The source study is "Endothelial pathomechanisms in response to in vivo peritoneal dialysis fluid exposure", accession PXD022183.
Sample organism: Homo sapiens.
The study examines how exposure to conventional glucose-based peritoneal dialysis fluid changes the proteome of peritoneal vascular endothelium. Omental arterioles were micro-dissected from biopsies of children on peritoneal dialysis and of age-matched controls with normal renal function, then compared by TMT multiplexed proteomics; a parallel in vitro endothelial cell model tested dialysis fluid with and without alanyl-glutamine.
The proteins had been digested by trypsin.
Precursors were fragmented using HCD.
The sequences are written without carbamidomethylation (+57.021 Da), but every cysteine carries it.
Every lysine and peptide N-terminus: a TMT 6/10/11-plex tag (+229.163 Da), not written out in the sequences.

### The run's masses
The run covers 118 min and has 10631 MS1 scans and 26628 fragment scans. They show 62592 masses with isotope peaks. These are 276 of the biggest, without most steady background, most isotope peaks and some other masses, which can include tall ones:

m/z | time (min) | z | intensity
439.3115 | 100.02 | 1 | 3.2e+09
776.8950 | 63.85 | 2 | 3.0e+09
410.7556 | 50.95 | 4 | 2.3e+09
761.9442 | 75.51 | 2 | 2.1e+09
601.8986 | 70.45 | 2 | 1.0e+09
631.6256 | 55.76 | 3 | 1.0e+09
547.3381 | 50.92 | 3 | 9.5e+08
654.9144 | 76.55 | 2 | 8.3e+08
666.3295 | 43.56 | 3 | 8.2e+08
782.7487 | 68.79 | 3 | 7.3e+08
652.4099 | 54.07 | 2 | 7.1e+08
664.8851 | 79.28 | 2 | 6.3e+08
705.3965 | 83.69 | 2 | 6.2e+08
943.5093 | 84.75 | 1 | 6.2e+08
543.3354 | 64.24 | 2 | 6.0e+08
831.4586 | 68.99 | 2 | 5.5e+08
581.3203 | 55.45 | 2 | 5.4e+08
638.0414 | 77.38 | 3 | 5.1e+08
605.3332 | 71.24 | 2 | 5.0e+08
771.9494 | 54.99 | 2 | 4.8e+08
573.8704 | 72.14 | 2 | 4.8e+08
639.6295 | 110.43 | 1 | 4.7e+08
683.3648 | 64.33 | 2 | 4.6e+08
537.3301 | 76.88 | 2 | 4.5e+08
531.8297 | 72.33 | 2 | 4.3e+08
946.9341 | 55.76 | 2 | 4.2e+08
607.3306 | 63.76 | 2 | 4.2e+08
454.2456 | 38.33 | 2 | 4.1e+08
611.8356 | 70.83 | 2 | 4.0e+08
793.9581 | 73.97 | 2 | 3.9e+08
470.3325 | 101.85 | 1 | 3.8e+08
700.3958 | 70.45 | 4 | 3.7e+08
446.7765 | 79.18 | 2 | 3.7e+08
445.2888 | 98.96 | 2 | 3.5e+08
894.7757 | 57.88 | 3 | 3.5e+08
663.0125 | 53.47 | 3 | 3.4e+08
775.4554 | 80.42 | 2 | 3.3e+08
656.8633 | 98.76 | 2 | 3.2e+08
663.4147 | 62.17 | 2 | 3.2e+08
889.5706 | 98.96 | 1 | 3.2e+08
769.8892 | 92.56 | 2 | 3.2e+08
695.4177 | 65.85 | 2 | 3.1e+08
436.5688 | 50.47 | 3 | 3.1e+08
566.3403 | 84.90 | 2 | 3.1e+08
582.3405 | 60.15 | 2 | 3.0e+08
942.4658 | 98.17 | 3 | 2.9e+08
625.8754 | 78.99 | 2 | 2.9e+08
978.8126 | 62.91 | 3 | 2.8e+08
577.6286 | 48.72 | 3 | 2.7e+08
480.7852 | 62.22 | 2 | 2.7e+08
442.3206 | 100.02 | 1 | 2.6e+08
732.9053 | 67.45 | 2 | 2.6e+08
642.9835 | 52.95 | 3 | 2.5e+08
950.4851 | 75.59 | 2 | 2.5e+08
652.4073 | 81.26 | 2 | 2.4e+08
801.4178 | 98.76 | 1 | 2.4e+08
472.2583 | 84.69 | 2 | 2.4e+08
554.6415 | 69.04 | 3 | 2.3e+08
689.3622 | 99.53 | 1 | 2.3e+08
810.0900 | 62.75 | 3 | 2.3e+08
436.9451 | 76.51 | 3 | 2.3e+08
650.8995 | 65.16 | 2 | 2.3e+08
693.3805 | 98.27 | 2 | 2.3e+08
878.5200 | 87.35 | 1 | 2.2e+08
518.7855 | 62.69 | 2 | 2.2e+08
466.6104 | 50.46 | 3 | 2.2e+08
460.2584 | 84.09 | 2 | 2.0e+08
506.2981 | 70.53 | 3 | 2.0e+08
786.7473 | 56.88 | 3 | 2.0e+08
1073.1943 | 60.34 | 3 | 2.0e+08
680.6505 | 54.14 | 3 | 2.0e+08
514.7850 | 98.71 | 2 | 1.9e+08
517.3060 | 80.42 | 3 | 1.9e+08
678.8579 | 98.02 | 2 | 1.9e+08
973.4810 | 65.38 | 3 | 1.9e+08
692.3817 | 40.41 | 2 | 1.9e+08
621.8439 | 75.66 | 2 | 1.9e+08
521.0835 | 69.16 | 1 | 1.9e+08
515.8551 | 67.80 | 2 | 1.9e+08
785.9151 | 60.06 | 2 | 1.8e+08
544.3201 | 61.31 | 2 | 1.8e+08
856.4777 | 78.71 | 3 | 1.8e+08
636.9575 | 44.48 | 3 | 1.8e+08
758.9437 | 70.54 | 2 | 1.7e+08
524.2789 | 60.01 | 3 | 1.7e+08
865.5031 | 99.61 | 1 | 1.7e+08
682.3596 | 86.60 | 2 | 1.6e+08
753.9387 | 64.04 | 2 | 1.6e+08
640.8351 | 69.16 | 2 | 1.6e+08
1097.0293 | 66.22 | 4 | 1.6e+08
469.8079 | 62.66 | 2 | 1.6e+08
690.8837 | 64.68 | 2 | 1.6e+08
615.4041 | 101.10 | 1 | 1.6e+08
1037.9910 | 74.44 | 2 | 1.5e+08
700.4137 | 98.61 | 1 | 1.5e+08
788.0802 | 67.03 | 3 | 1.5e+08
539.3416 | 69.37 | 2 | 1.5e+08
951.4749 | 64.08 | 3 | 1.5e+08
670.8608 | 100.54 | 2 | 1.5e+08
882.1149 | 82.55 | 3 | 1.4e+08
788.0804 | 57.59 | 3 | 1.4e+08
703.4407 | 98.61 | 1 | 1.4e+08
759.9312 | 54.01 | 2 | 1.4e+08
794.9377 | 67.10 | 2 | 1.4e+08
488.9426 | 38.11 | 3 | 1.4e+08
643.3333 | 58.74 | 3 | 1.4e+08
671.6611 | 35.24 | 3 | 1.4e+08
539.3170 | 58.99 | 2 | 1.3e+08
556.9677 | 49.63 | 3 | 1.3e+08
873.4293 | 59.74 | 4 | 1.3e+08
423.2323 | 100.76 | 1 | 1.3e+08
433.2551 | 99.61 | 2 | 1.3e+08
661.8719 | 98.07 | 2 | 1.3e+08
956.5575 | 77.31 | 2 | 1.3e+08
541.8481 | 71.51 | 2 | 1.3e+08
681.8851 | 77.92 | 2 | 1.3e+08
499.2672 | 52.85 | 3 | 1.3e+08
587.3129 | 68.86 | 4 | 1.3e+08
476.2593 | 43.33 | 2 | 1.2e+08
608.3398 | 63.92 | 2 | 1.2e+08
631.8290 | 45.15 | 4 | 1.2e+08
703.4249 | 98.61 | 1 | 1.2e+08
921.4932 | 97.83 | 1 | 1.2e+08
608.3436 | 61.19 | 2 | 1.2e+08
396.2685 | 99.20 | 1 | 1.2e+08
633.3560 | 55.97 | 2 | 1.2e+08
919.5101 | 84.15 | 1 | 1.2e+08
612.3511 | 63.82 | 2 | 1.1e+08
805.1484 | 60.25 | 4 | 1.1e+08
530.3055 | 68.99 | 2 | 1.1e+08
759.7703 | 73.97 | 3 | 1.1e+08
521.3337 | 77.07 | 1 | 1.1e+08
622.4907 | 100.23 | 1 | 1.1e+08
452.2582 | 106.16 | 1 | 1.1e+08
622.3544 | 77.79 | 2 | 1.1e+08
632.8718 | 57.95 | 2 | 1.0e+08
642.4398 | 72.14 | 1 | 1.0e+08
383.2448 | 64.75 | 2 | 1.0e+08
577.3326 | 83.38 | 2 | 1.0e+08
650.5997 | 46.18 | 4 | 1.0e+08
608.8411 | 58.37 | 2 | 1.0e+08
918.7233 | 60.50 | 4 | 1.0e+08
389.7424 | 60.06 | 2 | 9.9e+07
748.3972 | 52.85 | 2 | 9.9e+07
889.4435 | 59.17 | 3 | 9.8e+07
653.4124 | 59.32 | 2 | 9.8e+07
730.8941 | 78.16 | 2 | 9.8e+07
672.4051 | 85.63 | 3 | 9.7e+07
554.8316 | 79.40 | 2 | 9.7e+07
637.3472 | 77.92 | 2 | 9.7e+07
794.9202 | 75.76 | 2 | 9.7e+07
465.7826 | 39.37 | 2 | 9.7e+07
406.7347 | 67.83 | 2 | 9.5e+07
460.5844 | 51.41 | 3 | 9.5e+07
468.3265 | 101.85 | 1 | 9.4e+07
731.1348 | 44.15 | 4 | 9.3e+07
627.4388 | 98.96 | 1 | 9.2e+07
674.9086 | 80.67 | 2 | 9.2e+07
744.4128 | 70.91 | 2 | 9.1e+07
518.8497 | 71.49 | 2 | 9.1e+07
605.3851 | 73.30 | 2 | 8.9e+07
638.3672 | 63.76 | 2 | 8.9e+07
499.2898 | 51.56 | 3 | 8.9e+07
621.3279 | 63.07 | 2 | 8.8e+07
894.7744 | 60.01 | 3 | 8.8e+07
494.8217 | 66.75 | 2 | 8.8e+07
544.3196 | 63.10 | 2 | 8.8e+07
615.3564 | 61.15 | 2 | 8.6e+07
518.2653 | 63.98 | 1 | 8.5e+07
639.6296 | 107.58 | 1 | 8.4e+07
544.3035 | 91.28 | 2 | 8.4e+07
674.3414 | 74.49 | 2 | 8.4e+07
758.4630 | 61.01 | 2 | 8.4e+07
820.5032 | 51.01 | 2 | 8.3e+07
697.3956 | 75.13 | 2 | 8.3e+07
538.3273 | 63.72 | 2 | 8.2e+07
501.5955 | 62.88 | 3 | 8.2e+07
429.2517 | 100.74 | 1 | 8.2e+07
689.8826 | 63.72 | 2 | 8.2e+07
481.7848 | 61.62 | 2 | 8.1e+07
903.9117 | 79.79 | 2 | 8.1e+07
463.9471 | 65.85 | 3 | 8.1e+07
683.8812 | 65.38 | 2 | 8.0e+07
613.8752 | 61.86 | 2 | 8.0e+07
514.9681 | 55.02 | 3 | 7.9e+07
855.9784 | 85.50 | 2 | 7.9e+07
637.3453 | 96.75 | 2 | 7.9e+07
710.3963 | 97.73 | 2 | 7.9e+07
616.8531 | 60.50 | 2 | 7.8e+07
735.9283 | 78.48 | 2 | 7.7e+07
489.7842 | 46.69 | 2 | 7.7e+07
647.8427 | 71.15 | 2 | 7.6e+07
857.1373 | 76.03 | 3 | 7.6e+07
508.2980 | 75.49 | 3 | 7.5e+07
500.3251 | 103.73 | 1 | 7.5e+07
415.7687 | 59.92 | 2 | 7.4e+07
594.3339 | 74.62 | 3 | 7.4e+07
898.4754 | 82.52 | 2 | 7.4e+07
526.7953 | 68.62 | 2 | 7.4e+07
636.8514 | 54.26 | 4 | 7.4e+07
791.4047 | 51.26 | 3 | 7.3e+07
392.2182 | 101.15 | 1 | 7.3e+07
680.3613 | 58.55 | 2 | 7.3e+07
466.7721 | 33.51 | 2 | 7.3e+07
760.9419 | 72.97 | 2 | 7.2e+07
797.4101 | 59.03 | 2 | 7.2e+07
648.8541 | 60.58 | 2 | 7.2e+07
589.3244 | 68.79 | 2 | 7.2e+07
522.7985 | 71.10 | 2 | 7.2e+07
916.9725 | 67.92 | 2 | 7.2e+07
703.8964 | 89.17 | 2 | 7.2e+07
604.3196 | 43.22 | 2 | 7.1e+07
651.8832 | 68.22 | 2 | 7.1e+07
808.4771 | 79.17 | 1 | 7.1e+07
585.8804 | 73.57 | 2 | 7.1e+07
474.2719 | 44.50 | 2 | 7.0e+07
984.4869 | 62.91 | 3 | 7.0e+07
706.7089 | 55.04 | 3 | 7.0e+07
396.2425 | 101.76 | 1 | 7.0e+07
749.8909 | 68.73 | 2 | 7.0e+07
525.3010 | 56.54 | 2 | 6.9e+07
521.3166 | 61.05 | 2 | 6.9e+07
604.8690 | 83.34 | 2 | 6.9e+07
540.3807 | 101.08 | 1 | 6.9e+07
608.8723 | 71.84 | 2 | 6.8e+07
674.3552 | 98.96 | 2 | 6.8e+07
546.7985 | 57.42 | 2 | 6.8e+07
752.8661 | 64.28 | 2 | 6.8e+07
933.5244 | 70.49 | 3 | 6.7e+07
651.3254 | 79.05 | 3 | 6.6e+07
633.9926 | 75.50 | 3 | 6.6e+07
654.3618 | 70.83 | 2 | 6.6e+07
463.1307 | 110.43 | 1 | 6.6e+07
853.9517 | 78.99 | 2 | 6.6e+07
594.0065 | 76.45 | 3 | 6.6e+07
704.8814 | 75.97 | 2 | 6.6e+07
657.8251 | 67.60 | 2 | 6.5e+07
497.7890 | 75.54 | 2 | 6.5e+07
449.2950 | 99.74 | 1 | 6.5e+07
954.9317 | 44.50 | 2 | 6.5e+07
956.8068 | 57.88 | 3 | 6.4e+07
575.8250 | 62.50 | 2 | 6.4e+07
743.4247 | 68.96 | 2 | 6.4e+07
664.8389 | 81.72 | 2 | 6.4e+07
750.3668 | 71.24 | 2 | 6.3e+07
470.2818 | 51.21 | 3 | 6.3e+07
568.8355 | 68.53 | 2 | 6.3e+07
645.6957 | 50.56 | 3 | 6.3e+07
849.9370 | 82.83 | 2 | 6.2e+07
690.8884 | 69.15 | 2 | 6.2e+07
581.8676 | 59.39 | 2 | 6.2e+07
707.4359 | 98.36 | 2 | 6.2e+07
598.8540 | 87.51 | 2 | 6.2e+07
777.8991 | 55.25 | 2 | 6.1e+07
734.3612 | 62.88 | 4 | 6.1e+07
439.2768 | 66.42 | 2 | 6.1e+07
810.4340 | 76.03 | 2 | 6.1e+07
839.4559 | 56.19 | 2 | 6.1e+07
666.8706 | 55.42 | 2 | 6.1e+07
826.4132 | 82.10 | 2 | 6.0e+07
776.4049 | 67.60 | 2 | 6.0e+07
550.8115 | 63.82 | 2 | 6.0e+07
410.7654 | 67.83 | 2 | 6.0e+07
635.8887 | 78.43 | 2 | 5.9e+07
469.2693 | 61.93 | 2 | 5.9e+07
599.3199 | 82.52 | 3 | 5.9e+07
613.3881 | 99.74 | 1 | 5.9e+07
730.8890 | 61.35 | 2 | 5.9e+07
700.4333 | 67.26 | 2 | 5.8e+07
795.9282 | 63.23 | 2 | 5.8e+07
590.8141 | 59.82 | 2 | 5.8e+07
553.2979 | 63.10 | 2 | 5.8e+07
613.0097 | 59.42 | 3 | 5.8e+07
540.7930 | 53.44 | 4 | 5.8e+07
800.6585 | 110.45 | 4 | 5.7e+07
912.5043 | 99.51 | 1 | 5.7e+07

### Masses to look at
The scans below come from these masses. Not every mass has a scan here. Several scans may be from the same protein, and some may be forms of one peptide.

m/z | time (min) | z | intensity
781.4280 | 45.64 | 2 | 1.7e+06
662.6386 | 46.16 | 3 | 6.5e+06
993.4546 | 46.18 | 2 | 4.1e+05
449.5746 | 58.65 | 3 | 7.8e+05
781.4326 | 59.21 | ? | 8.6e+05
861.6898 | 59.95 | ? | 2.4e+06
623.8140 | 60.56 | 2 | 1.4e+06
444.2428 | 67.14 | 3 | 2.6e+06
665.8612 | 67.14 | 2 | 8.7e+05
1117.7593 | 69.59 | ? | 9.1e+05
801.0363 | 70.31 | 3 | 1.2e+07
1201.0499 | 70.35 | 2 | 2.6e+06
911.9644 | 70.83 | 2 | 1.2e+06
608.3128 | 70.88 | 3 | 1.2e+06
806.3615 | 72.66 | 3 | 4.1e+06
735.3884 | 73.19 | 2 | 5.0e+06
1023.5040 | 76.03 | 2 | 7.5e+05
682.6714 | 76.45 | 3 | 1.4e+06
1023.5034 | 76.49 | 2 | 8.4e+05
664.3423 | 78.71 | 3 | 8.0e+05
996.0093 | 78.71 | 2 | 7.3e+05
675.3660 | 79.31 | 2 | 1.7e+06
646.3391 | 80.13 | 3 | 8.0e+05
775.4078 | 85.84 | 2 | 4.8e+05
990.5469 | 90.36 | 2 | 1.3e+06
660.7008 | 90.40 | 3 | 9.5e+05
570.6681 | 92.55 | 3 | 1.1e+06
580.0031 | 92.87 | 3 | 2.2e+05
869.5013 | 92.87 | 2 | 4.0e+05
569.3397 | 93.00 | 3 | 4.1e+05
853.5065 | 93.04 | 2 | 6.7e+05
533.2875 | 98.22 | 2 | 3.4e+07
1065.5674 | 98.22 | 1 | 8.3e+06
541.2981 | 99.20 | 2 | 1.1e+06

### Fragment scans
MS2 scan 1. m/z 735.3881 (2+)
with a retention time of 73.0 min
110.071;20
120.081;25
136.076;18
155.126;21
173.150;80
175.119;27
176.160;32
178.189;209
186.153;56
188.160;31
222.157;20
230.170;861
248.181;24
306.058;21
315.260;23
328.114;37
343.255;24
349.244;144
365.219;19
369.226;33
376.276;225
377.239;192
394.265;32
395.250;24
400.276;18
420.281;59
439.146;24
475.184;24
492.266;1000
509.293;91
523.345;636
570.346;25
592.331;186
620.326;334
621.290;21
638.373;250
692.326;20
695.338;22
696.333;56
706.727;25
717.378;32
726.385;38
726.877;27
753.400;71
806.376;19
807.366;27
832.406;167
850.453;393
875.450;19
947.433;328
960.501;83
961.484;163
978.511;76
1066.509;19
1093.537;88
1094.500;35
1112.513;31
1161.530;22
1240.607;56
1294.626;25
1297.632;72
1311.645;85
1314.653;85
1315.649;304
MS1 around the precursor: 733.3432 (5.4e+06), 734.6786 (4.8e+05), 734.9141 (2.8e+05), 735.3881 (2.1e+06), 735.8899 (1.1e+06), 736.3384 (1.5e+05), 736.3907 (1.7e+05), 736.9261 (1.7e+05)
Call: FDQPDDFK
Confidence: high, 99%
From: Basement membrane-specific heparan sulfate proteoglycan core protein (HSPG2, P98160)
Assignments: 376.276 = y1, 523.345 = y2, 638.373 = y3, 753.400 = y4, 850.453 = y5, 978.511 = y6, 1093.537 = y7, 377.239 = b1, 492.266 = b2, 620.326 = b3, 717.378 = b4, 832.406 = b5, 947.433 = b6, 1094.500 = b7, 960.501 = y6-H2O, 961.484 = y6-NH3, 349.244 = a1, 592.331 = a3, 1066.509 = a7, 726.385 = parent-H2O 2+, 726.877 = parent-NH3 2+, 328.114 = internal PDD, 475.184 = internal PDDF, 120.081 = immonium F, 230.170 = whole tag

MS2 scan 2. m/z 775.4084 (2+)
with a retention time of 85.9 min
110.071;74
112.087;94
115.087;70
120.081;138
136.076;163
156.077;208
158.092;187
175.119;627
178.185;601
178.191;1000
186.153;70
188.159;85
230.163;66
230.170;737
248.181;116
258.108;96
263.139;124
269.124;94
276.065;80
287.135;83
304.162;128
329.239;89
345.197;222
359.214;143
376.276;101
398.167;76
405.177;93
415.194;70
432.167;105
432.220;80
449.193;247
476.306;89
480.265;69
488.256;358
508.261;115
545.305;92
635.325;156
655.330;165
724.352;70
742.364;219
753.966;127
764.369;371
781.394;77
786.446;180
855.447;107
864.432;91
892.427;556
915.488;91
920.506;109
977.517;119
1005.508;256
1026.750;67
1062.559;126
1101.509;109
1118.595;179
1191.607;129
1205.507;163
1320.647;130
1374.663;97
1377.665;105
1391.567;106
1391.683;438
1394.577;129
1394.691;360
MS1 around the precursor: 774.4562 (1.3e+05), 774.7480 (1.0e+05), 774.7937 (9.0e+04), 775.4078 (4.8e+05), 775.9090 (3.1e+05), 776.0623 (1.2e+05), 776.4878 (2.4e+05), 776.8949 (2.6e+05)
Call: EEFEQILQER
Confidence: high, 99%
From: Rab-interacting lysosomal protein (RILP, Q96NA2)
Assignments: 175.119 = y1, 304.162 = y2, 432.220 = y3, 545.305 = y4, 786.446 = y6, 915.488 = y7, 1062.559 = y8, 1191.607 = y9, 359.214 = b1, 488.256 = b2, 635.325 = b3, 764.369 = b4, 892.427 = b5, 1005.508 = b6, 1118.595 = b7, 158.092 = y1-NH3, 287.135 = y2-NH3, 415.194 = y3-NH3, 864.432 = a5, 977.517 = a6, 405.177 = internal FEQ, 112.087 = immonium R-NH3, 120.081 = immonium F, 230.170 = whole tag

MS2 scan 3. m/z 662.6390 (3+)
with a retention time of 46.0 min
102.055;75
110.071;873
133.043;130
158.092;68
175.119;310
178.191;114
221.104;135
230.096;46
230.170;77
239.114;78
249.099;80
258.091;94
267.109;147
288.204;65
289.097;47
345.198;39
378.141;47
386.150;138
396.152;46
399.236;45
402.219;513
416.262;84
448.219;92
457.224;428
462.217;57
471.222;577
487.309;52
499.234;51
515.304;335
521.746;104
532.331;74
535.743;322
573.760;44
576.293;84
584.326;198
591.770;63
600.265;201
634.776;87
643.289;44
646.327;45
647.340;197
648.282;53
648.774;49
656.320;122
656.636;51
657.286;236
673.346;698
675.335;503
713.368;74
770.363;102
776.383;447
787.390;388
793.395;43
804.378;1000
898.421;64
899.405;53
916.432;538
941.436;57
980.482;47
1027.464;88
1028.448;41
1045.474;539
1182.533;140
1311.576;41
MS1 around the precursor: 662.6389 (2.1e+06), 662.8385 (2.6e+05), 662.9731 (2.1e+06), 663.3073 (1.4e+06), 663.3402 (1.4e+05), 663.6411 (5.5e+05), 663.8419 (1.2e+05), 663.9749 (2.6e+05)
Call: GDLCEHEENPCQLR
Confidence: high, 99%
From: Basement membrane-specific heparan sulfate proteoglycan core protein (HSPG2, P98160)
Assignments: 175.119 = y1, 288.204 = y2, 416.262 = y3, 576.293 = y4, 673.346 = y5, 787.390 = y6, 916.432 = y7, 1045.474 = y8, 1182.533 = y9, 591.770 = y9 2+, 1311.576 = y10, 402.219 = b2, 515.304 = b3, 675.335 = b4, 804.378 = b5, 941.436 = b6, 471.222 = b6 2+, 535.743 = b7 2+, 600.265 = b8 2+, 657.286 = b9 2+, 158.092 = y1-NH3, 399.236 = y3-NH3, 656.320 = y5-NH3, 770.363 = y6-NH3, 898.421 = y7-H2O, 899.405 = y7-NH3, 1027.464 = y8-H2O, 1028.448 = y8-NH3, 462.217 = b6-H2O 2+, 648.282 = b9-H2O 2+, 648.774 = b9-NH3 2+, 487.309 = a3, 647.340 = a4, 776.383 = a5, 656.636 = parent-H2O 3+, 230.096 = internal PC-CO, 239.114 = internal EH-CO, 249.099 = internal EH-H2O, 258.091 = internal PC, 267.109 = internal EH, 289.097 = internal CQ, 378.141 = internal EHE-H2O, 386.150 = internal PCQ, 396.152 = internal EHE, 499.234 = internal PCQL, 102.055 = immonium E, 110.071 = immonium H, 133.043 = immonium C(cam), 230.170 = whole tag

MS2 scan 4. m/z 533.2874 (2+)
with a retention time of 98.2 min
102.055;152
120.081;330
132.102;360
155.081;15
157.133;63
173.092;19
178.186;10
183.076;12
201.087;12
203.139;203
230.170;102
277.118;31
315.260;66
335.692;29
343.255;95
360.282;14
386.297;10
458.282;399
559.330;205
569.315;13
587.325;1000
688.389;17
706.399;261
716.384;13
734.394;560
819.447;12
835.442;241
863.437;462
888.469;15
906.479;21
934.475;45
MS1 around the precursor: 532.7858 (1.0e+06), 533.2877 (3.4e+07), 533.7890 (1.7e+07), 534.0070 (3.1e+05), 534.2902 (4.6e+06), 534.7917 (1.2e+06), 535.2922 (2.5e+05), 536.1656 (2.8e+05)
Call: IDEFEAL
Confidence: fairly high, 95%
From: Ezrin (EZR, P15311) (or a close relative)
Assignments: 132.102 = y1, 203.139 = y2, 343.255 = b1, 458.282 = b2, 587.325 = b3, 734.394 = b4, 863.437 = b5, 934.475 = b6, 569.315 = b3-H2O, 716.384 = b4-H2O, 315.260 = a1, 559.330 = a3, 706.399 = a4, 835.442 = a5, 906.479 = a6, 173.092 = internal EA-CO, 183.076 = internal EA-H2O, 201.087 = internal EA, 277.118 = internal EF, 102.055 = immonium E, 120.081 = immonium F, 230.170 = whole tag

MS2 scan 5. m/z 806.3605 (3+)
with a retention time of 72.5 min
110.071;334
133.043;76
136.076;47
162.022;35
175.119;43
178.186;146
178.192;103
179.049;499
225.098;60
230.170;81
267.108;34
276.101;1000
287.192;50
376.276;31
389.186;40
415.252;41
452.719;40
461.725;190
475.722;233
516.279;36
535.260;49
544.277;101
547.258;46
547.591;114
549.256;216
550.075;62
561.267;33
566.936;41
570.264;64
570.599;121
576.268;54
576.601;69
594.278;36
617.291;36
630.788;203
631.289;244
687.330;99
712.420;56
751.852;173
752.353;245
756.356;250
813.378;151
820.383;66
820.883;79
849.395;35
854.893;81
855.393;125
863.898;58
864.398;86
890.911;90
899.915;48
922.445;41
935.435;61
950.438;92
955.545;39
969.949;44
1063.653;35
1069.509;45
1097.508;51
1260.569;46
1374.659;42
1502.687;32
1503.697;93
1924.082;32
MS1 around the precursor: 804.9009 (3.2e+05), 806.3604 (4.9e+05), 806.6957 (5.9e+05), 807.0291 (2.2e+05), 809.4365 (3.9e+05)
Call: GPCPDGHFYLEHSAACLPC
Confidence: high, 99%
From: Basement membrane-specific heparan sulfate proteoglycan core protein (HSPG2, P98160)
Assignments: 179.049 = y1, 276.101 = y2, 389.186 = y3, 287.192 = b1, 544.277 = b3, 756.356 = b5, 813.378 = b6, 950.438 = b7, 475.722 = b7 2+, 1097.508 = b8, 549.256 = b8 2+, 1260.569 = b9, 630.788 = b9 2+, 687.330 = b10 2+, 1502.687 = b11, 751.852 = b11 2+, 820.383 = b12 2+, 863.898 = b13 2+, 854.893 = b13-H2O 2+, 516.279 = a3, 922.445 = a7, 1069.509 = a8, 225.098 = internal HS, 267.108 = internal EH, 110.071 = immonium H, 133.043 = immonium C(cam), 136.076 = immonium Y, 230.170 = whole tag, 631.289 = b9 2+ iso1, 752.353 = b11 2+ iso1, 820.883 = b12 2+ iso1, 855.393 = b13-H2O 2+ iso1, 864.398 = b13 2+ iso1

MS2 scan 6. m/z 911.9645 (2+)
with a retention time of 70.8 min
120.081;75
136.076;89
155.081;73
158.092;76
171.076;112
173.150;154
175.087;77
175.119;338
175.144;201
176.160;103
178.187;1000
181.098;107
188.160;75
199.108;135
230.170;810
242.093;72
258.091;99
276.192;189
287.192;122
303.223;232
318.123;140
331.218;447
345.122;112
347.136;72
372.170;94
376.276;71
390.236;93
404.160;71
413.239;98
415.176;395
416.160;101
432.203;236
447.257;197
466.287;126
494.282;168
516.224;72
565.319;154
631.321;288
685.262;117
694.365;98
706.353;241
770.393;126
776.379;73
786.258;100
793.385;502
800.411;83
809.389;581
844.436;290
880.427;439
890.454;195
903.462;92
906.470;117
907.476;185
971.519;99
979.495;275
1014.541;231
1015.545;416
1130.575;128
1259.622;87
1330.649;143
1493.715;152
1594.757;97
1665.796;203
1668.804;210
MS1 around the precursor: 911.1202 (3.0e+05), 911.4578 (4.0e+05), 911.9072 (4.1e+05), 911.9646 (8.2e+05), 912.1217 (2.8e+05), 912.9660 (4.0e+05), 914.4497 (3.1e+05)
Call: TYAEDAVPTLTPCR
Confidence: high, 99%
From: Cytochrome b-c1 complex subunit 1, mitochondrial (UQCRC1, P31930)
Assignments: 175.119 = y1, 432.203 = y3, 844.436 = y7, 1014.541 = y9, 331.218 = b1, 494.282 = b2, 565.319 = b3, 694.365 = b4, 809.389 = b5, 880.427 = b6, 979.495 = b7, 158.092 = y1-NH3, 318.123 = y2-NH3, 415.176 = y3-NH3, 516.224 = y4-NH3, 303.223 = a1, 466.287 = a2, 413.239 = internal PTLT, 136.076 = immonium Y, 230.170 = whole tag

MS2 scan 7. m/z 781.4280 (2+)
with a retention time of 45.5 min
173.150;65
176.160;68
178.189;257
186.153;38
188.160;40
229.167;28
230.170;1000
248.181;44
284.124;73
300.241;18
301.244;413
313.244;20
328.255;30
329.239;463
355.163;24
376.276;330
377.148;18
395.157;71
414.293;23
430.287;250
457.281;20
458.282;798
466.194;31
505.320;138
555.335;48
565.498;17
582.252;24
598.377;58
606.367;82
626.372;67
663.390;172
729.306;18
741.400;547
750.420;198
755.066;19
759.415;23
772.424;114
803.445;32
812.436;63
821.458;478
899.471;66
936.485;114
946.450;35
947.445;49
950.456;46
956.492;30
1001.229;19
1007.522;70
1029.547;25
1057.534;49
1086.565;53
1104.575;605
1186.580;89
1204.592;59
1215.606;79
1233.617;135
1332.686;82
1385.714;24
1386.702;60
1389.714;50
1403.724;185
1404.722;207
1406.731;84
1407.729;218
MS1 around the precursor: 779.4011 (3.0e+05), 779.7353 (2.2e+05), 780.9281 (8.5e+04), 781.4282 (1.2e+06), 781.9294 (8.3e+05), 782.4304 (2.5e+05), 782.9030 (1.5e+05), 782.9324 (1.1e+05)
Call: VEPADASGTEK
Confidence: high, 99%
From: 4-trimethylaminobutyraldehyde dehydrogenase (ALDH9A1, P49189)
Assignments: 376.276 = y1, 505.320 = y2, 606.367 = y3, 663.390 = y4, 750.420 = y5, 821.458 = y6, 936.485 = y7, 1007.522 = y8, 1104.575 = y9, 1233.617 = y10, 329.239 = b1, 458.282 = b2, 555.335 = b3, 626.372 = b4, 741.400 = b5, 812.436 = b6, 899.471 = b7, 956.492 = b8, 1057.534 = b9, 1186.580 = b10, 803.445 = y6-H2O, 1086.565 = y9-H2O, 1215.606 = y10-H2O, 301.244 = a1, 430.287 = a2, 598.377 = a4, 1029.547 = a9, 772.424 = parent-H2O 2+, 284.124 = internal PAD, 355.163 = internal PADA, 230.170 = whole tag

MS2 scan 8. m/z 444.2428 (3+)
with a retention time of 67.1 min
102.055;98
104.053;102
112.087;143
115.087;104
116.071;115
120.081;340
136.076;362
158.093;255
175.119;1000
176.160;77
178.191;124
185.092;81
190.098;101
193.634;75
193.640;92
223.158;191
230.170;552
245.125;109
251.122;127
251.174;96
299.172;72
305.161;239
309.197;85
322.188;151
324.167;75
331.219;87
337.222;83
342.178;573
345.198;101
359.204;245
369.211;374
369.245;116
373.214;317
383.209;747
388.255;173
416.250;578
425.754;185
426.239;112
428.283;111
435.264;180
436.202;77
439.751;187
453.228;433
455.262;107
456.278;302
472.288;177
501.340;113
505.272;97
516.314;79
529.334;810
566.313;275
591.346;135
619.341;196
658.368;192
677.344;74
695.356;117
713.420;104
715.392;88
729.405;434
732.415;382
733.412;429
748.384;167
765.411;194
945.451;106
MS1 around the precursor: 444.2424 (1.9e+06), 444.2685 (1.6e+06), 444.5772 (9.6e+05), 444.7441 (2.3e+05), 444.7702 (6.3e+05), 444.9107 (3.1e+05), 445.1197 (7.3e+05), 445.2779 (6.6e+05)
Call: RSYEIMFR
Confidence: high, 99%
From: Basement membrane-specific heparan sulfate proteoglycan core protein (HSPG2, P98160)
Assignments: 175.119 = y1, 322.188 = y2, 453.228 = y3, 566.313 = y4, 695.356 = y5, 945.451 = y7, 193.640 = b1 2+, 765.411 = b4, 383.209 = b4 2+, 439.751 = b5 2+, 505.272 = b6 2+, 158.093 = y1-NH3, 305.161 = y2-NH3, 436.202 = y3-NH3, 677.344 = y5-H2O, 456.278 = b2-NH3, 619.341 = b3-NH3, 748.384 = b4-NH3, 102.055 = immonium E, 104.053 = immonium M, 112.087 = immonium R-NH3, 120.081 = immonium F, 136.076 = immonium Y, 230.170 = whole tag

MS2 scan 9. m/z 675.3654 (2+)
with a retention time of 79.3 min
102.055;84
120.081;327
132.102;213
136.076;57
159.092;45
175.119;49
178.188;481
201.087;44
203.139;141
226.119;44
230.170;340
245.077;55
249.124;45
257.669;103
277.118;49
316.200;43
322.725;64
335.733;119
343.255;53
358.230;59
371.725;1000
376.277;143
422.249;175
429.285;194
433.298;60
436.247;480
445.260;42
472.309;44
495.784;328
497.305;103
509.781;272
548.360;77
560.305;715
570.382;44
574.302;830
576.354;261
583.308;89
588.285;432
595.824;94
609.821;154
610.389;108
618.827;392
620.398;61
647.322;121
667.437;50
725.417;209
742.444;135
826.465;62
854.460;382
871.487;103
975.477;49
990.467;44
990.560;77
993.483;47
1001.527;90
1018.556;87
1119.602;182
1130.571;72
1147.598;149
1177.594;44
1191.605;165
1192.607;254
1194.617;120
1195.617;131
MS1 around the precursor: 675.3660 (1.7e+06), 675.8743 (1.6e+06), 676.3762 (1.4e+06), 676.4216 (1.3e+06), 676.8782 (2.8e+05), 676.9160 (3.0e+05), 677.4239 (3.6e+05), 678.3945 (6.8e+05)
Compared with scan 4, the neutral mass is about 284.16 Da heavier. The peaks in common include scan 4's y1 and y2. Moved by the same mass: that scan's b2 to 742.444 (b4 here), b3 to 871.487 (b5 here), b4 to 1018.556 (b6 here), b5 to 1147.598 (b7 here).
Call: QRIDEFEAL
Confidence: high, 99%
From: Ezrin (EZR, P15311)
Assignments: 132.102 = y1, 203.139 = y2, 358.230 = b1, 742.444 = b4, 371.725 = b4 2+, 871.487 = b5, 436.247 = b5 2+, 1018.556 = b6, 509.781 = b6 2+, 1147.598 = b7, 574.302 = b7 2+, 609.821 = b8 2+, 975.477 = y8-NH3, 497.305 = b2-NH3, 610.389 = b3-NH3, 725.417 = b4-NH3, 854.460 = b5-NH3, 1001.527 = b6-NH3, 1130.571 = b7-NH3, 990.560 = a6, 1119.602 = a7, 201.087 = internal EA, 245.077 = internal DE, 249.124 = internal EF-CO, 277.118 = internal EF, 102.055 = immonium E, 120.081 = immonium F, 230.170 = whole tag

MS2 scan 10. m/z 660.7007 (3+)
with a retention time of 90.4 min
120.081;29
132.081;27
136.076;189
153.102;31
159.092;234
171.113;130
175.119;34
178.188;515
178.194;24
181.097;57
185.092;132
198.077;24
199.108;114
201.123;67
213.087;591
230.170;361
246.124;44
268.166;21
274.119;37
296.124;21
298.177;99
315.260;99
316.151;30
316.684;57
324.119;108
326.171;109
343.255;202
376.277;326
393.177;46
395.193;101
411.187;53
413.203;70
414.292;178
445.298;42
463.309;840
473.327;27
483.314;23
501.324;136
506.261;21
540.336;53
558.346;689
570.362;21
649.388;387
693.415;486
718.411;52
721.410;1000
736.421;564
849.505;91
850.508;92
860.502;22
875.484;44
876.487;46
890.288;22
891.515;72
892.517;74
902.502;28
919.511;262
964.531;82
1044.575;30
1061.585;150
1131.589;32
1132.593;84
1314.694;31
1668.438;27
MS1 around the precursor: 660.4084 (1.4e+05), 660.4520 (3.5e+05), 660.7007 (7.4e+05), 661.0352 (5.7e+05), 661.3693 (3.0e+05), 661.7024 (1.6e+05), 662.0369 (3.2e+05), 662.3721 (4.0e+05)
Call: IASGYPTPDISWSK
Confidence: high, 99%
From: Basement membrane-specific heparan sulfate proteoglycan core protein (HSPG2, P98160)
Assignments: 376.277 = y1, 463.309 = y2, 649.388 = y3, 736.421 = y4, 849.505 = y5, 964.531 = y6, 1061.585 = y7, 343.255 = b1, 414.292 = b2, 501.324 = b3, 558.346 = b4, 721.410 = b5, 919.511 = b7, 1131.589 = b9, 445.298 = y2-H2O, 316.684 = y3-NH3 2+, 718.411 = y4-H2O, 483.314 = b3-H2O, 540.336 = b4-H2O, 315.260 = a1, 473.327 = a3, 693.415 = a5, 891.515 = a7, 171.113 = internal PT-CO, 181.097 = internal PT-H2O, 185.092 = internal PD-CO, 199.108 = internal PT, 201.123 = internal IS, 213.087 = internal PD, 246.124 = internal SW-CO, 274.119 = internal SW, 316.151 = internal DIS, 326.171 = internal PDI, 411.187 = internal PTPD, 413.203 = internal PDIS, 136.076 = immonium Y, 159.092 = immonium W, 230.170 = whole tag, 850.508 = y5 iso1, 892.517 = a7 iso1

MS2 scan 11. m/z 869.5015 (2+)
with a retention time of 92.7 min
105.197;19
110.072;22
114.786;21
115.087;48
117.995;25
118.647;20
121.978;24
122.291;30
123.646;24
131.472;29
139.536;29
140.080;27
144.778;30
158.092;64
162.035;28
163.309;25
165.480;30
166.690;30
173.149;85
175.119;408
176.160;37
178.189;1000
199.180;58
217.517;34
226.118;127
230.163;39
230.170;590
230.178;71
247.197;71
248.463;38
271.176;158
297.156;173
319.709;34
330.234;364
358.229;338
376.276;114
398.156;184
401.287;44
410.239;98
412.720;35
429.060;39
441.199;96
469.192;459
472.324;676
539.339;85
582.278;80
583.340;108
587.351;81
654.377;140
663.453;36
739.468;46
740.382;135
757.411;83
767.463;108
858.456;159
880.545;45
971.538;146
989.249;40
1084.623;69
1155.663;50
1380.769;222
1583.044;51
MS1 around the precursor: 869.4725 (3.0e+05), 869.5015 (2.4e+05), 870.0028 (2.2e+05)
Call: QPQAIITW(diox)YK
Confidence: fairly high, 90%
From: Basement membrane-specific heparan sulfate proteoglycan core protein (HSPG2, P98160)
Assignments: 376.276 = y1, 539.339 = y2, 757.411 = y3, 858.456 = y4, 971.538 = y5, 1084.623 = y6, 1155.663 = y7, 1380.769 = y9, 358.229 = b1, 583.340 = b3, 654.377 = b4, 767.463 = b5, 880.545 = b6, 740.382 = y3-NH3, 330.234 = a1, 739.468 = a5, 297.156 = internal PQA, 410.239 = internal PQAI, 230.170 = whole tag

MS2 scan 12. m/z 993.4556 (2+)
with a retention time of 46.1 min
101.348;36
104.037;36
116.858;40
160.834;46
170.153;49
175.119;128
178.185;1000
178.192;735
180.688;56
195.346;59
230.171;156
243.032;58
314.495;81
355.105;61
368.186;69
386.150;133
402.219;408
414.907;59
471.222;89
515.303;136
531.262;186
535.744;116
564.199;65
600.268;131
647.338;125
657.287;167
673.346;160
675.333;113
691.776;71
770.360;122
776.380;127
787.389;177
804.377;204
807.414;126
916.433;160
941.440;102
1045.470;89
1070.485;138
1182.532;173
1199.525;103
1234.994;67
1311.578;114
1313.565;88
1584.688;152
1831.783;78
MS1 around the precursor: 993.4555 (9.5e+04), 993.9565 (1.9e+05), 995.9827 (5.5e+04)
The same neutral mass as scan 3, at another charge and at about the same time. Shared peaks include scan 3's b9 2+, y1, y5, y6, y7, y8, y9 and y10.
Call: GDLCEHEENPCQLR
Confidence: high, 99%
From: Basement membrane-specific heparan sulfate proteoglycan core protein (HSPG2, P98160)
Assignments: 175.119 = y1, 673.346 = y5, 787.389 = y6, 916.433 = y7, 1045.470 = y8, 1182.532 = y9, 1311.578 = y10, 1584.688 = y12, 402.219 = b2, 515.303 = b3, 675.333 = b4, 804.377 = b5, 941.440 = b6, 1070.485 = b7, 535.744 = b7 2+, 1199.525 = b8, 600.268 = b8 2+, 1313.565 = b9, 657.287 = b9 2+, 770.360 = y6-NH3, 647.338 = a4, 776.380 = a5, 386.150 = internal PCQ, 230.171 = whole tag

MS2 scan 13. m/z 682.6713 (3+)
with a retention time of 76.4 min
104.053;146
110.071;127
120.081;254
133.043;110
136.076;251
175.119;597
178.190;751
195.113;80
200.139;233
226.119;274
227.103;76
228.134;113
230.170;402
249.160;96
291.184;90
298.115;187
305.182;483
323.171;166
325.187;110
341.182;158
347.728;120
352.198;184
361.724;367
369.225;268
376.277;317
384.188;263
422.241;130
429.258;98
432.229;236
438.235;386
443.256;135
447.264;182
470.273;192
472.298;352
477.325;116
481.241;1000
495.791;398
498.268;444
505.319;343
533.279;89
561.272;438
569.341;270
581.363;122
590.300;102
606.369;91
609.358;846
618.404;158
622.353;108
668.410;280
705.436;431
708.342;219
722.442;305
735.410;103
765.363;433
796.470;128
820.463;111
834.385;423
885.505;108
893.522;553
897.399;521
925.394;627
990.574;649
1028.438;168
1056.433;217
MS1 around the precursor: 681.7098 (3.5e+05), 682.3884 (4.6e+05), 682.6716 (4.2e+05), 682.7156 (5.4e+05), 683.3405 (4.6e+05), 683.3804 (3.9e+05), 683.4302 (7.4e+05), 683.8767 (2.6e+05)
Call: SDEFGCMPPQVVTPPR
Confidence: high, 99%
From: Basement membrane-specific heparan sulfate proteoglycan core protein (HSPG2, P98160)
Assignments: 175.119 = y1, 369.225 = y3, 470.273 = y4, 569.341 = y5, 668.410 = y6, 796.470 = y7, 893.522 = y8, 447.264 = y8 2+, 990.574 = y9, 495.791 = y9 2+, 432.229 = b2, 561.272 = b3, 708.342 = b4, 765.363 = b5, 925.394 = b6, 1056.433 = b7, 352.198 = y3-NH3, 533.279 = a3, 897.399 = a6, 1028.438 = a7, 323.171 = internal PPQ, 325.187 = internal PQV, 422.241 = internal PPQV, 622.353 = internal PPQVVT, 104.053 = immonium M, 120.081 = immonium F, 133.043 = immonium C(cam), 230.170 = whole tag

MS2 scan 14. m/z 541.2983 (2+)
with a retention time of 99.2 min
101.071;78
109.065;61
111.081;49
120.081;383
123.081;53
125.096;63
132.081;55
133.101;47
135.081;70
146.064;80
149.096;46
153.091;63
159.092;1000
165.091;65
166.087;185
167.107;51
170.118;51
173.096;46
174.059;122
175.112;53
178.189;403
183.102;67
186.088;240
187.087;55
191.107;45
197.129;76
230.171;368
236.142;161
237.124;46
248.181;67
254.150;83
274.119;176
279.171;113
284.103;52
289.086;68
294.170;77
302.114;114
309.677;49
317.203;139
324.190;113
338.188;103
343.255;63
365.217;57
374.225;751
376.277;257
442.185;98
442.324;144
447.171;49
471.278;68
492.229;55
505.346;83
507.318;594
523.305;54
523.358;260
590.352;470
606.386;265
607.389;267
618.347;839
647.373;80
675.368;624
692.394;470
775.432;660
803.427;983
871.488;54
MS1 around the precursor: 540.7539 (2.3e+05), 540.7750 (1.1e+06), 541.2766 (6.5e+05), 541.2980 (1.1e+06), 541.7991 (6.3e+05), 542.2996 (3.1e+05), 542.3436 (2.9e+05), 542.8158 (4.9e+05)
Call: SGPFGQIF
Confidence: low, 60%
Next best: SGPFGQLF - very low, 35%
From: Tubulin beta-4B chain (TUBB4B, P68371) (or a close relative)
Assignments (first sequence): 166.087 = y1, 279.171 = y2, 317.203 = b1, 374.225 = b2, 471.278 = b3, 618.347 = b4, 675.368 = b5, 803.427 = b6, 590.352 = a4, 647.373 = a5, 775.432 = a6, 101.071 = immonium Q, 120.081 = immonium F, 230.171 = whole tag

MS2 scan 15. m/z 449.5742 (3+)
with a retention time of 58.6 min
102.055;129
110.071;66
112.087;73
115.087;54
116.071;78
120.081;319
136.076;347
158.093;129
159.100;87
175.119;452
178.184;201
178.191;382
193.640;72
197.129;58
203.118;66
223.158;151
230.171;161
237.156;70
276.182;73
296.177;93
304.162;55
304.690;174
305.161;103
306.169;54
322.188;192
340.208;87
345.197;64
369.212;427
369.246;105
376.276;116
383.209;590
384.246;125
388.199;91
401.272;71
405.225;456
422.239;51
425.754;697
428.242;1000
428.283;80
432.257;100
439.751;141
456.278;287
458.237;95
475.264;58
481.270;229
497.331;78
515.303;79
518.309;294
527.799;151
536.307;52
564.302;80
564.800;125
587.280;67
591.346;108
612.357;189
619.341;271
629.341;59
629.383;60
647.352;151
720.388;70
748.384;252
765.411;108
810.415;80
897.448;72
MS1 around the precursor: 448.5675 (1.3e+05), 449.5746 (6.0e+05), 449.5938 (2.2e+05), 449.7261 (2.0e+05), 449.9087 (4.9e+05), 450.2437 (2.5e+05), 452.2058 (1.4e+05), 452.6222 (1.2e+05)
Compared with scan 8, this peptide measures about 15.99 Da heavier. Recurring here: scan 8's b1 2+, b4, b4 2+, b5 2+, y1 and y2.
Call: RSYEIM(ox)FR
Confidence: high, 99%
From: Basement membrane-specific heparan sulfate proteoglycan core protein (HSPG2, P98160)
Assignments: 175.119 = y1, 322.188 = y2, 193.640 = b1 2+, 237.156 = b2 2+, 765.411 = b4, 383.209 = b4 2+, 439.751 = b5 2+, 158.093 = y1-NH3, 305.161 = y2-NH3, 405.225 = y3-CH4SO, 518.309 = y4-CH4SO, 647.352 = y5-CH4SO, 810.415 = y6-CH4SO, 897.448 = y7-CH4SO, 456.278 = b2-NH3, 619.341 = b3-NH3, 748.384 = b4-NH3, 428.242 = parent-CH4SO 3+, 102.055 = immonium E, 112.087 = immonium R-NH3, 120.081 = immonium F, 136.076 = immonium Y, 230.171 = whole tag

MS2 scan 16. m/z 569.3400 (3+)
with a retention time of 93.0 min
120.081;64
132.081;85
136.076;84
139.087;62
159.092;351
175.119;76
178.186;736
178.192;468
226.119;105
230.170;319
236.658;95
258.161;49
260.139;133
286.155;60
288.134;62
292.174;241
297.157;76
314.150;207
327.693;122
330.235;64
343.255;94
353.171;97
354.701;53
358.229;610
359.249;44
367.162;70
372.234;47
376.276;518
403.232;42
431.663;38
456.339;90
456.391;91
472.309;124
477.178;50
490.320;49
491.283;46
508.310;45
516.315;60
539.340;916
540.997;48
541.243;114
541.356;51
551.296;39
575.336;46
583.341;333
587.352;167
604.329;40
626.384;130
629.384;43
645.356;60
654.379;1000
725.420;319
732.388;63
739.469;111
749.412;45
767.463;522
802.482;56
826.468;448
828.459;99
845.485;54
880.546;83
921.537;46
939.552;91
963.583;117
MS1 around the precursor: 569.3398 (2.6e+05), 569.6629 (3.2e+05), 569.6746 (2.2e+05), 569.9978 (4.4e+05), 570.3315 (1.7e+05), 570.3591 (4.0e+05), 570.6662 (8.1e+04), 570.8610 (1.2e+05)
Relative to scan 11, the neutral mass is about 31.99 Da lighter. Shared peaks include that scan's b1, b3, b4, b5, b6, y1 and y2. Moved by the same mass: scan 11's y3 to 725.420, y4 to 826.468, y5 to 939.552.
Call: QPQAIITWYK
Confidence: high, 99%
From: Basement membrane-specific heparan sulfate proteoglycan core protein (HSPG2, P98160)
Assignments: 376.276 = y1, 539.340 = y2, 725.420 = y3, 826.468 = y4, 939.552 = y5, 358.229 = b1, 583.341 = b3, 654.379 = b4, 767.463 = b5, 880.546 = b6, 359.249 = y1-NH3, 354.701 = y3-NH3 2+, 921.537 = y5-H2O, 963.583 = b7-H2O, 330.235 = a1, 626.384 = a4, 739.469 = a5, 226.119 = internal PQ, 260.139 = internal TW-CO, 288.134 = internal TW, 297.157 = internal PQA, 136.076 = immonium Y, 159.092 = immonium W, 230.170 = whole tag

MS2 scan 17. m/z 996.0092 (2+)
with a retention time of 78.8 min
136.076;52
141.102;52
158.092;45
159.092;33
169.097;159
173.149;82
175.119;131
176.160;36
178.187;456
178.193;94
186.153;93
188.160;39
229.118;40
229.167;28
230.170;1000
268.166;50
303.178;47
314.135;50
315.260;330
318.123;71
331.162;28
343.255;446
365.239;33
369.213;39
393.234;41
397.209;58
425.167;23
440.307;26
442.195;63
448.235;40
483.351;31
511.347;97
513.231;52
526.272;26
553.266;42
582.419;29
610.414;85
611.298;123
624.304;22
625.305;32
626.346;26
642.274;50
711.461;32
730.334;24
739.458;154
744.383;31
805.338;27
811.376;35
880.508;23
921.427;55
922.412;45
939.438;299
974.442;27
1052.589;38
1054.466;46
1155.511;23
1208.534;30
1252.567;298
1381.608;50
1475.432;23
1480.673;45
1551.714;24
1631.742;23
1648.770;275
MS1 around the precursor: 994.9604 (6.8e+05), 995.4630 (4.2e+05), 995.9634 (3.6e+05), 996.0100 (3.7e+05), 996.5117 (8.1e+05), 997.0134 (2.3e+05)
Call: LPAVEPTDQAQ(deam)YLCR
Confidence: high, 98%
From: Basement membrane-specific heparan sulfate proteoglycan core protein (HSPG2, P98160)
Assignments: 175.119 = y1, 448.235 = y3, 611.298 = y4, 811.376 = y6, 939.438 = y7, 1054.466 = y8, 1155.511 = y9, 1252.567 = y10, 1381.608 = y11, 1480.673 = y12, 1551.714 = y13, 1648.770 = y14, 343.255 = b1, 440.307 = b2, 511.347 = b3, 610.414 = b4, 739.458 = b5, 1052.589 = b8, 158.092 = y1-NH3, 318.123 = y2-NH3, 922.412 = y7-NH3, 1631.742 = y14-NH3, 315.260 = a1, 483.351 = a3, 582.419 = a4, 711.461 = a5, 141.102 = internal PA-CO, 169.097 = internal PA, 229.118 = internal VE, 268.166 = internal PAV, 314.135 = internal PTD, 397.209 = internal PAVE, 442.195 = internal PTDQ, 513.231 = internal PTDQA, 642.274 = internal PTDQAQ(deam), 136.076 = immonium Y, 230.170 = whole tag

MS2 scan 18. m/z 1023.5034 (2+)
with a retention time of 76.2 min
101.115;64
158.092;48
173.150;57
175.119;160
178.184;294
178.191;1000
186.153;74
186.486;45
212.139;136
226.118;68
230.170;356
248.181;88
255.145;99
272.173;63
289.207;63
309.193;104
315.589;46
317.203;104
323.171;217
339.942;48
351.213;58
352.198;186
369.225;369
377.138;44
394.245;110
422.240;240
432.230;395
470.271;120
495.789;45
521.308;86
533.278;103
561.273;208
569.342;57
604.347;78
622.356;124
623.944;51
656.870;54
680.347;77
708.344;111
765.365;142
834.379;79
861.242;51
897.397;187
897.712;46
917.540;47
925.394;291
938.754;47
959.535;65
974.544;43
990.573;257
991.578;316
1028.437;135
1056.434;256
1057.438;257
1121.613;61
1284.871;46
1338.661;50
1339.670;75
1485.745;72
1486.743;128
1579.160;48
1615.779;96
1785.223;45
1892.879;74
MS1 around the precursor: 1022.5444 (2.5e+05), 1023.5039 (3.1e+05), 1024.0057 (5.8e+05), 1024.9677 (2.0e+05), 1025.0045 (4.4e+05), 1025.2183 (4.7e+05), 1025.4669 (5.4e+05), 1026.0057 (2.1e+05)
The same neutral mass as scan 13, in a different charge state and at about the same time. The peaks in common include scan 13's b6, b7, y1, y3, y4, y5, y9 and y9 2+.
Call: SDEFGCMPPQVVTPPR
Confidence: high, 99%
From: Basement membrane-specific heparan sulfate proteoglycan core protein (HSPG2, P98160)
Assignments: 175.119 = y1, 272.173 = y2, 369.225 = y3, 470.271 = y4, 569.342 = y5, 990.573 = y9, 495.789 = y9 2+, 1121.613 = y10, 1338.661 = y12, 1485.745 = y13, 317.203 = b1, 432.230 = b2, 561.273 = b3, 708.344 = b4, 765.365 = b5, 925.394 = b6, 1056.434 = b7, 158.092 = y1-NH3, 255.145 = y2-NH3, 351.213 = y3-H2O, 352.198 = y3-NH3, 289.207 = a1, 533.278 = a3, 680.347 = a4, 897.397 = a6, 1028.437 = a7, 323.171 = internal PPQ, 422.240 = internal PPQV, 521.308 = internal PPQVV, 622.356 = internal PPQVVT, 230.170 = whole tag, 991.578 = y9 iso1, 1057.438 = b7 iso1, 1339.670 = y12 iso1, 1486.743 = y13 iso1

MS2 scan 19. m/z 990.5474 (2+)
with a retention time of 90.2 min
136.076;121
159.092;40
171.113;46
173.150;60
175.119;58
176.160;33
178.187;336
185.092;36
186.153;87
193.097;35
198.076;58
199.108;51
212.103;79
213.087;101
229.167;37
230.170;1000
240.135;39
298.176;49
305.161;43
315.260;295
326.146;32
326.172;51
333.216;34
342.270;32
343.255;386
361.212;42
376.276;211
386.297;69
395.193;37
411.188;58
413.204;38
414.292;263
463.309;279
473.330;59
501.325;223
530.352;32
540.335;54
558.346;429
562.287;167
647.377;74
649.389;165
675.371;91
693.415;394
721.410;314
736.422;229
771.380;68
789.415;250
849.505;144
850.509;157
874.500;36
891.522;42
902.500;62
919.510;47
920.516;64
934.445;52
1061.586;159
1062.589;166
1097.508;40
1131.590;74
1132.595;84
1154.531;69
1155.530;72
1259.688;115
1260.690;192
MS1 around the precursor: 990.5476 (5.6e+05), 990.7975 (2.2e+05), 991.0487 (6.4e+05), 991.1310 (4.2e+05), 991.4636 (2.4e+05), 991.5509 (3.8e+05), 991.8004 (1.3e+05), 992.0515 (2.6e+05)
Same neutral mass as scan 10, at another charge and at about the same time. Shared peaks include that scan's b7, b9, y1, y2, y3, y4, y5 and y7.
Call: IASGYPTPDISWSK
Confidence: high, 99%
From: Basement membrane-specific heparan sulfate proteoglycan core protein (HSPG2, P98160)
Assignments: 376.276 = y1, 463.309 = y2, 649.389 = y3, 736.422 = y4, 849.505 = y5, 1061.586 = y7, 1259.688 = y9, 343.255 = b1, 414.292 = b2, 501.325 = b3, 558.346 = b4, 721.410 = b5, 919.510 = b7, 1131.590 = b9, 540.335 = b4-H2O, 315.260 = a1, 386.297 = a2, 473.330 = a3, 530.352 = a4, 693.415 = a5, 891.522 = a7, 171.113 = internal PT-CO, 185.092 = internal PD-CO, 199.108 = internal PT, 213.087 = internal PD, 326.172 = internal PDI, 411.188 = internal PTPD, 413.204 = internal PDIS, 136.076 = immonium Y, 159.092 = immonium W, 230.170 = whole tag, 850.509 = y5 iso1, 1062.589 = y7 iso1, 1132.595 = b9 iso1

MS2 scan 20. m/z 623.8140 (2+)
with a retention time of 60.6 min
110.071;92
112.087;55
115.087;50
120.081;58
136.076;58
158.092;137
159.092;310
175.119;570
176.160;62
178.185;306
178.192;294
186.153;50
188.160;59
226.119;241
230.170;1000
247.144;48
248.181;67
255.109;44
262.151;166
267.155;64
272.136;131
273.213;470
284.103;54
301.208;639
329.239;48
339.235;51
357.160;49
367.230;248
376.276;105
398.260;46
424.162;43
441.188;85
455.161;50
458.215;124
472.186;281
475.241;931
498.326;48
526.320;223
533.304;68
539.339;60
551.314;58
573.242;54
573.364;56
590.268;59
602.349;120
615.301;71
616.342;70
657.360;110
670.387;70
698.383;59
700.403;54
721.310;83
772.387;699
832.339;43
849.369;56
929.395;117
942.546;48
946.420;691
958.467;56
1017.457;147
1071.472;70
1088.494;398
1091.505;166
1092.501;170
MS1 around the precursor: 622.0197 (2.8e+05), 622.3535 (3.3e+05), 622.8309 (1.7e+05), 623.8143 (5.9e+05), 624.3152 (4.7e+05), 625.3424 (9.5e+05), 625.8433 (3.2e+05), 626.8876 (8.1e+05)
Call: APQMDWNR
Confidence: high, 99%
From: Na(+)/H(+) exchange regulatory cofactor NHE-RF2 (NHERF2, Q15599)
Assignments: 175.119 = y1, 475.241 = y3, 590.268 = y4, 721.310 = y5, 849.369 = y6, 946.420 = y7, 301.208 = b1, 398.260 = b2, 526.320 = b3, 657.360 = b4, 772.387 = b5, 958.467 = b6, 158.092 = y1-NH3, 272.136 = y2-NH3, 458.215 = y3-NH3, 573.242 = y4-NH3, 832.339 = y6-NH3, 929.395 = y7-NH3, 273.213 = a1, 498.326 = a3, 615.301 = parent-NH3 2+, 226.119 = internal PQ, 357.160 = internal PQM, 472.186 = internal PQMD, 112.087 = immonium R-NH3, 159.092 = immonium W, 230.170 = whole tag

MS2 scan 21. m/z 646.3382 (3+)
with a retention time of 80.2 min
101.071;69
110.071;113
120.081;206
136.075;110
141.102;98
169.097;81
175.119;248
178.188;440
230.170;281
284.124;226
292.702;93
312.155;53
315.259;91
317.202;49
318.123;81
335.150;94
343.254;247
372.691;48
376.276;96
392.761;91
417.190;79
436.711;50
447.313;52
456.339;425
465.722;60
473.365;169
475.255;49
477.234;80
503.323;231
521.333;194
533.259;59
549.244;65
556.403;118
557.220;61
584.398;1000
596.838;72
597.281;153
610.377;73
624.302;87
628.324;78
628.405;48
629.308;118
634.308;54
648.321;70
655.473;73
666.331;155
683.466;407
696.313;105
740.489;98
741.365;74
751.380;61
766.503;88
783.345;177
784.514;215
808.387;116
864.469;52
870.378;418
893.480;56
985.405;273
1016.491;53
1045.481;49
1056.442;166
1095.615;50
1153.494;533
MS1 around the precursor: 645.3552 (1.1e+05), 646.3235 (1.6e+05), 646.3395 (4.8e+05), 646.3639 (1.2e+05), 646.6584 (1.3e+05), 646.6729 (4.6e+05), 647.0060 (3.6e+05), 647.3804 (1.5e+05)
Call: LLQVTPADSGEYVCR
Confidence: high, 99%
From: Basement membrane-specific heparan sulfate proteoglycan core protein (HSPG2, P98160)
Assignments: 175.119 = y1, 335.150 = y2, 597.281 = y4, 783.345 = y6, 870.378 = y7, 985.405 = y8, 1056.442 = y9, 1153.494 = y10, 343.254 = b1, 456.339 = b2, 584.398 = b3, 683.466 = b4, 784.514 = b5, 318.123 = y2-NH3, 417.190 = y3-NH3, 766.503 = b5-H2O, 315.259 = a1, 556.403 = a3, 655.473 = a4, 141.102 = internal PA-CO, 169.097 = internal PA, 284.124 = internal PAD, 557.220 = internal PADSGE, 101.071 = immonium Q, 136.075 = immonium Y, 230.170 = whole tag

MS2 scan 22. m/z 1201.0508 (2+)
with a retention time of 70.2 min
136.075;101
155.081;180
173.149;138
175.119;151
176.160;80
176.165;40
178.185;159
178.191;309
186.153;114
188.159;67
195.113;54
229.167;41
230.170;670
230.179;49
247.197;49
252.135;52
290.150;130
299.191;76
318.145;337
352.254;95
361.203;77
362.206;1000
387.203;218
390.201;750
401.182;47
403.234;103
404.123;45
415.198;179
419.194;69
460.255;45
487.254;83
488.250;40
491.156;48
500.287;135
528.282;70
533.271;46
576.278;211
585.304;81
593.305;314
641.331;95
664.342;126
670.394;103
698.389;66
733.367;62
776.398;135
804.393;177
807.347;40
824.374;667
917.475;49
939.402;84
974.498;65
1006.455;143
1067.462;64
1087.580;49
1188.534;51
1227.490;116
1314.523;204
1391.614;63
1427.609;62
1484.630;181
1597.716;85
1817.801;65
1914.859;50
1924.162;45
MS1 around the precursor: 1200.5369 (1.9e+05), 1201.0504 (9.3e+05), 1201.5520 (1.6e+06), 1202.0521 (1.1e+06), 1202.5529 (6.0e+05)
Call: CPPGYIGLSCQDCAPGYTR
Confidence: high, 99%
From: Basement membrane-specific heparan sulfate proteoglycan core protein (HSPG2, P98160)
Assignments: 175.119 = y1, 593.305 = y5, 664.342 = y6, 824.374 = y7, 939.402 = y8, 1067.462 = y9, 1227.490 = y10, 1314.523 = y11, 1427.609 = y12, 1484.630 = y13, 1597.716 = y14, 1817.801 = y16, 1914.859 = y17, 1006.455 = y18 2+, 390.201 = b1, 487.254 = b2, 641.331 = b4, 804.393 = b5, 917.475 = b6, 974.498 = b7, 1087.580 = b8, 576.278 = y5-NH3, 807.347 = y7-NH3, 362.206 = a1, 776.398 = a5, 155.081 = internal PG, 195.113 = internal PP, 252.135 = internal PPG, 318.145 = internal PGY, 404.123 = internal CQD, 415.198 = internal PPGY, 419.194 = internal PGYT, 488.250 = internal PGYIG, 491.156 = internal SCQD, 528.282 = internal PPGYI, 585.304 = internal PPGYIG, 136.075 = immonium Y, 230.170 = whole tag

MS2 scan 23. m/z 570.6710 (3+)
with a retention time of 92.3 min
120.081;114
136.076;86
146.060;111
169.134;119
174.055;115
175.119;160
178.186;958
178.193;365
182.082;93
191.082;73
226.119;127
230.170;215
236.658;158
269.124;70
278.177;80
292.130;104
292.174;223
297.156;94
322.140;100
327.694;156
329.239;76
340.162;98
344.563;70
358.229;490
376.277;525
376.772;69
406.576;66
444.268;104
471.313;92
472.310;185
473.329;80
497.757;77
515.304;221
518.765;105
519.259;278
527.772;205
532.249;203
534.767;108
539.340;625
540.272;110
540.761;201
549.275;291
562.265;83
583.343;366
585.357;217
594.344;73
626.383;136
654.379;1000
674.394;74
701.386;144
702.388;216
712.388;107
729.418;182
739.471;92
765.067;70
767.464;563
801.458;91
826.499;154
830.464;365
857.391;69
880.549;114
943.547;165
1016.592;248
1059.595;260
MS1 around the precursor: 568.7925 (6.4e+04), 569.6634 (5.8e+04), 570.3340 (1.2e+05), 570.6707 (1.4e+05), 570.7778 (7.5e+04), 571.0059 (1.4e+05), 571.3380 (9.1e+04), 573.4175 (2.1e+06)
Against scan 16, the neutral mass is about 3.99 Da heavier. Shared peaks include that scan's b1, b3, b4, b5, b6, y1 and y2. Moved by the same mass: scan 16's y3 to 729.418, y4 to 830.464, y5 to 943.547.
Call: QPQAIITW(kyn)YK
Confidence: fairly high, 90%
From: Basement membrane-specific heparan sulfate proteoglycan core protein (HSPG2, P98160)
Assignments: 376.277 = y1, 539.340 = y2, 729.418 = y3, 830.464 = y4, 943.547 = y5, 358.229 = b1, 583.343 = b3, 654.379 = b4, 767.464 = b5, 880.549 = b6, 712.388 = y3-NH3, 626.383 = a4, 739.471 = a5, 297.156 = internal PQA, 136.076 = immonium Y, 230.170 = whole tag

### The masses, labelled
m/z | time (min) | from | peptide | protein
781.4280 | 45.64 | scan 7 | VEPADASGTEK | ALDH9A1
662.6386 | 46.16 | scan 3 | GDLCEHEENPCQLR | HSPG2
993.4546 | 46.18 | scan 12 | GDLCEHEENPCQLR | HSPG2
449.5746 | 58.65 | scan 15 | RSYEIM(ox)FR | HSPG2
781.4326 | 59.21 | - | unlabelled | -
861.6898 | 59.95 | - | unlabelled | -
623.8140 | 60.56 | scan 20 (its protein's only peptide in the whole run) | APQMDWNR | NHERF2 (rests on one peptide)
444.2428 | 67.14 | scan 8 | RSYEIMFR | HSPG2
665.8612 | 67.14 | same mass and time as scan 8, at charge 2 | RSYEIMFR | HSPG2
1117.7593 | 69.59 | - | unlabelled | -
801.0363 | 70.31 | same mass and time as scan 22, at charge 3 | CPPGYIGLSCQDCAPGYTR | HSPG2
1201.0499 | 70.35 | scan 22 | CPPGYIGLSCQDCAPGYTR | HSPG2
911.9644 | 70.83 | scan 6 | TYAEDAVPTLTPCR | UQCRC1
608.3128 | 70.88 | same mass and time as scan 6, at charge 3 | TYAEDAVPTLTPCR | UQCRC1
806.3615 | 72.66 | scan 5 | GPCPDGHFYLEHSAACLPC | HSPG2
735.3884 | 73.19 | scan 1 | FDQPDDFK | HSPG2
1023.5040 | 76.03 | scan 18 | SDEFGCMPPQVVTPPR | HSPG2
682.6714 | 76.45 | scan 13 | SDEFGCMPPQVVTPPR | HSPG2
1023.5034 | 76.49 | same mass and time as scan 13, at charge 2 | SDEFGCMPPQVVTPPR | HSPG2
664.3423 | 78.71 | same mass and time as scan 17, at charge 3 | LPAVEPTDQAQ(deam)YLCR | HSPG2
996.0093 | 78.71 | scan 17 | LPAVEPTDQAQ(deam)YLCR | HSPG2
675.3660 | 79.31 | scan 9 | QRIDEFEAL | EZR
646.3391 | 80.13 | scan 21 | LLQVTPADSGEYVCR | HSPG2
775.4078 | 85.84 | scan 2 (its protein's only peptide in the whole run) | EEFEQILQER | RILP (rests on one peptide)
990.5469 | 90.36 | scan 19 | IASGYPTPDISWSK | HSPG2
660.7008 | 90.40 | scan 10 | IASGYPTPDISWSK | HSPG2
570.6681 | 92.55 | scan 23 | QPQAIITW(kyn)YK | HSPG2
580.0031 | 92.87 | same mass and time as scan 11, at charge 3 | QPQAIITW(diox)YK | HSPG2
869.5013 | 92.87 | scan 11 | QPQAIITW(diox)YK | HSPG2
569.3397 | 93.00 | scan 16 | QPQAIITWYK | HSPG2
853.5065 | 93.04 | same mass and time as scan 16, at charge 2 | QPQAIITWYK | HSPG2
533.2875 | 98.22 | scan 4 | IDEFEAL | EZR (or a close relative)
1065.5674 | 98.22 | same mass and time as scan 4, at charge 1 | IDEFEAL | EZR (or a close relative)
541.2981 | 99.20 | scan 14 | SGPFGQIF (I or L uncertain) | TUBB4B (or a close relative)

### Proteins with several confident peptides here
- Scans 1, 3, 5, 8, 10, 11, 12, 13, 15, 16, 17, 18, 19, 21, 22 and 23: 10 peptides of Basement membrane-specific heparan sulfate proteoglycan core protein (HSPG2, P98160). These scans cover residues 398-413, 503-521, 544-551, 1457-1464, 1532-1550, 1920-1934, 2490-2504, 2656-2665, 3597-3610 and 4137-4150 of its 4391 residues.
- Scans 4 and 9: 2 peptides of Ezrin (EZR, P15311). These scans cover residues 578-586 of its 586 residues. 1 of the peptides could also come from a close relative.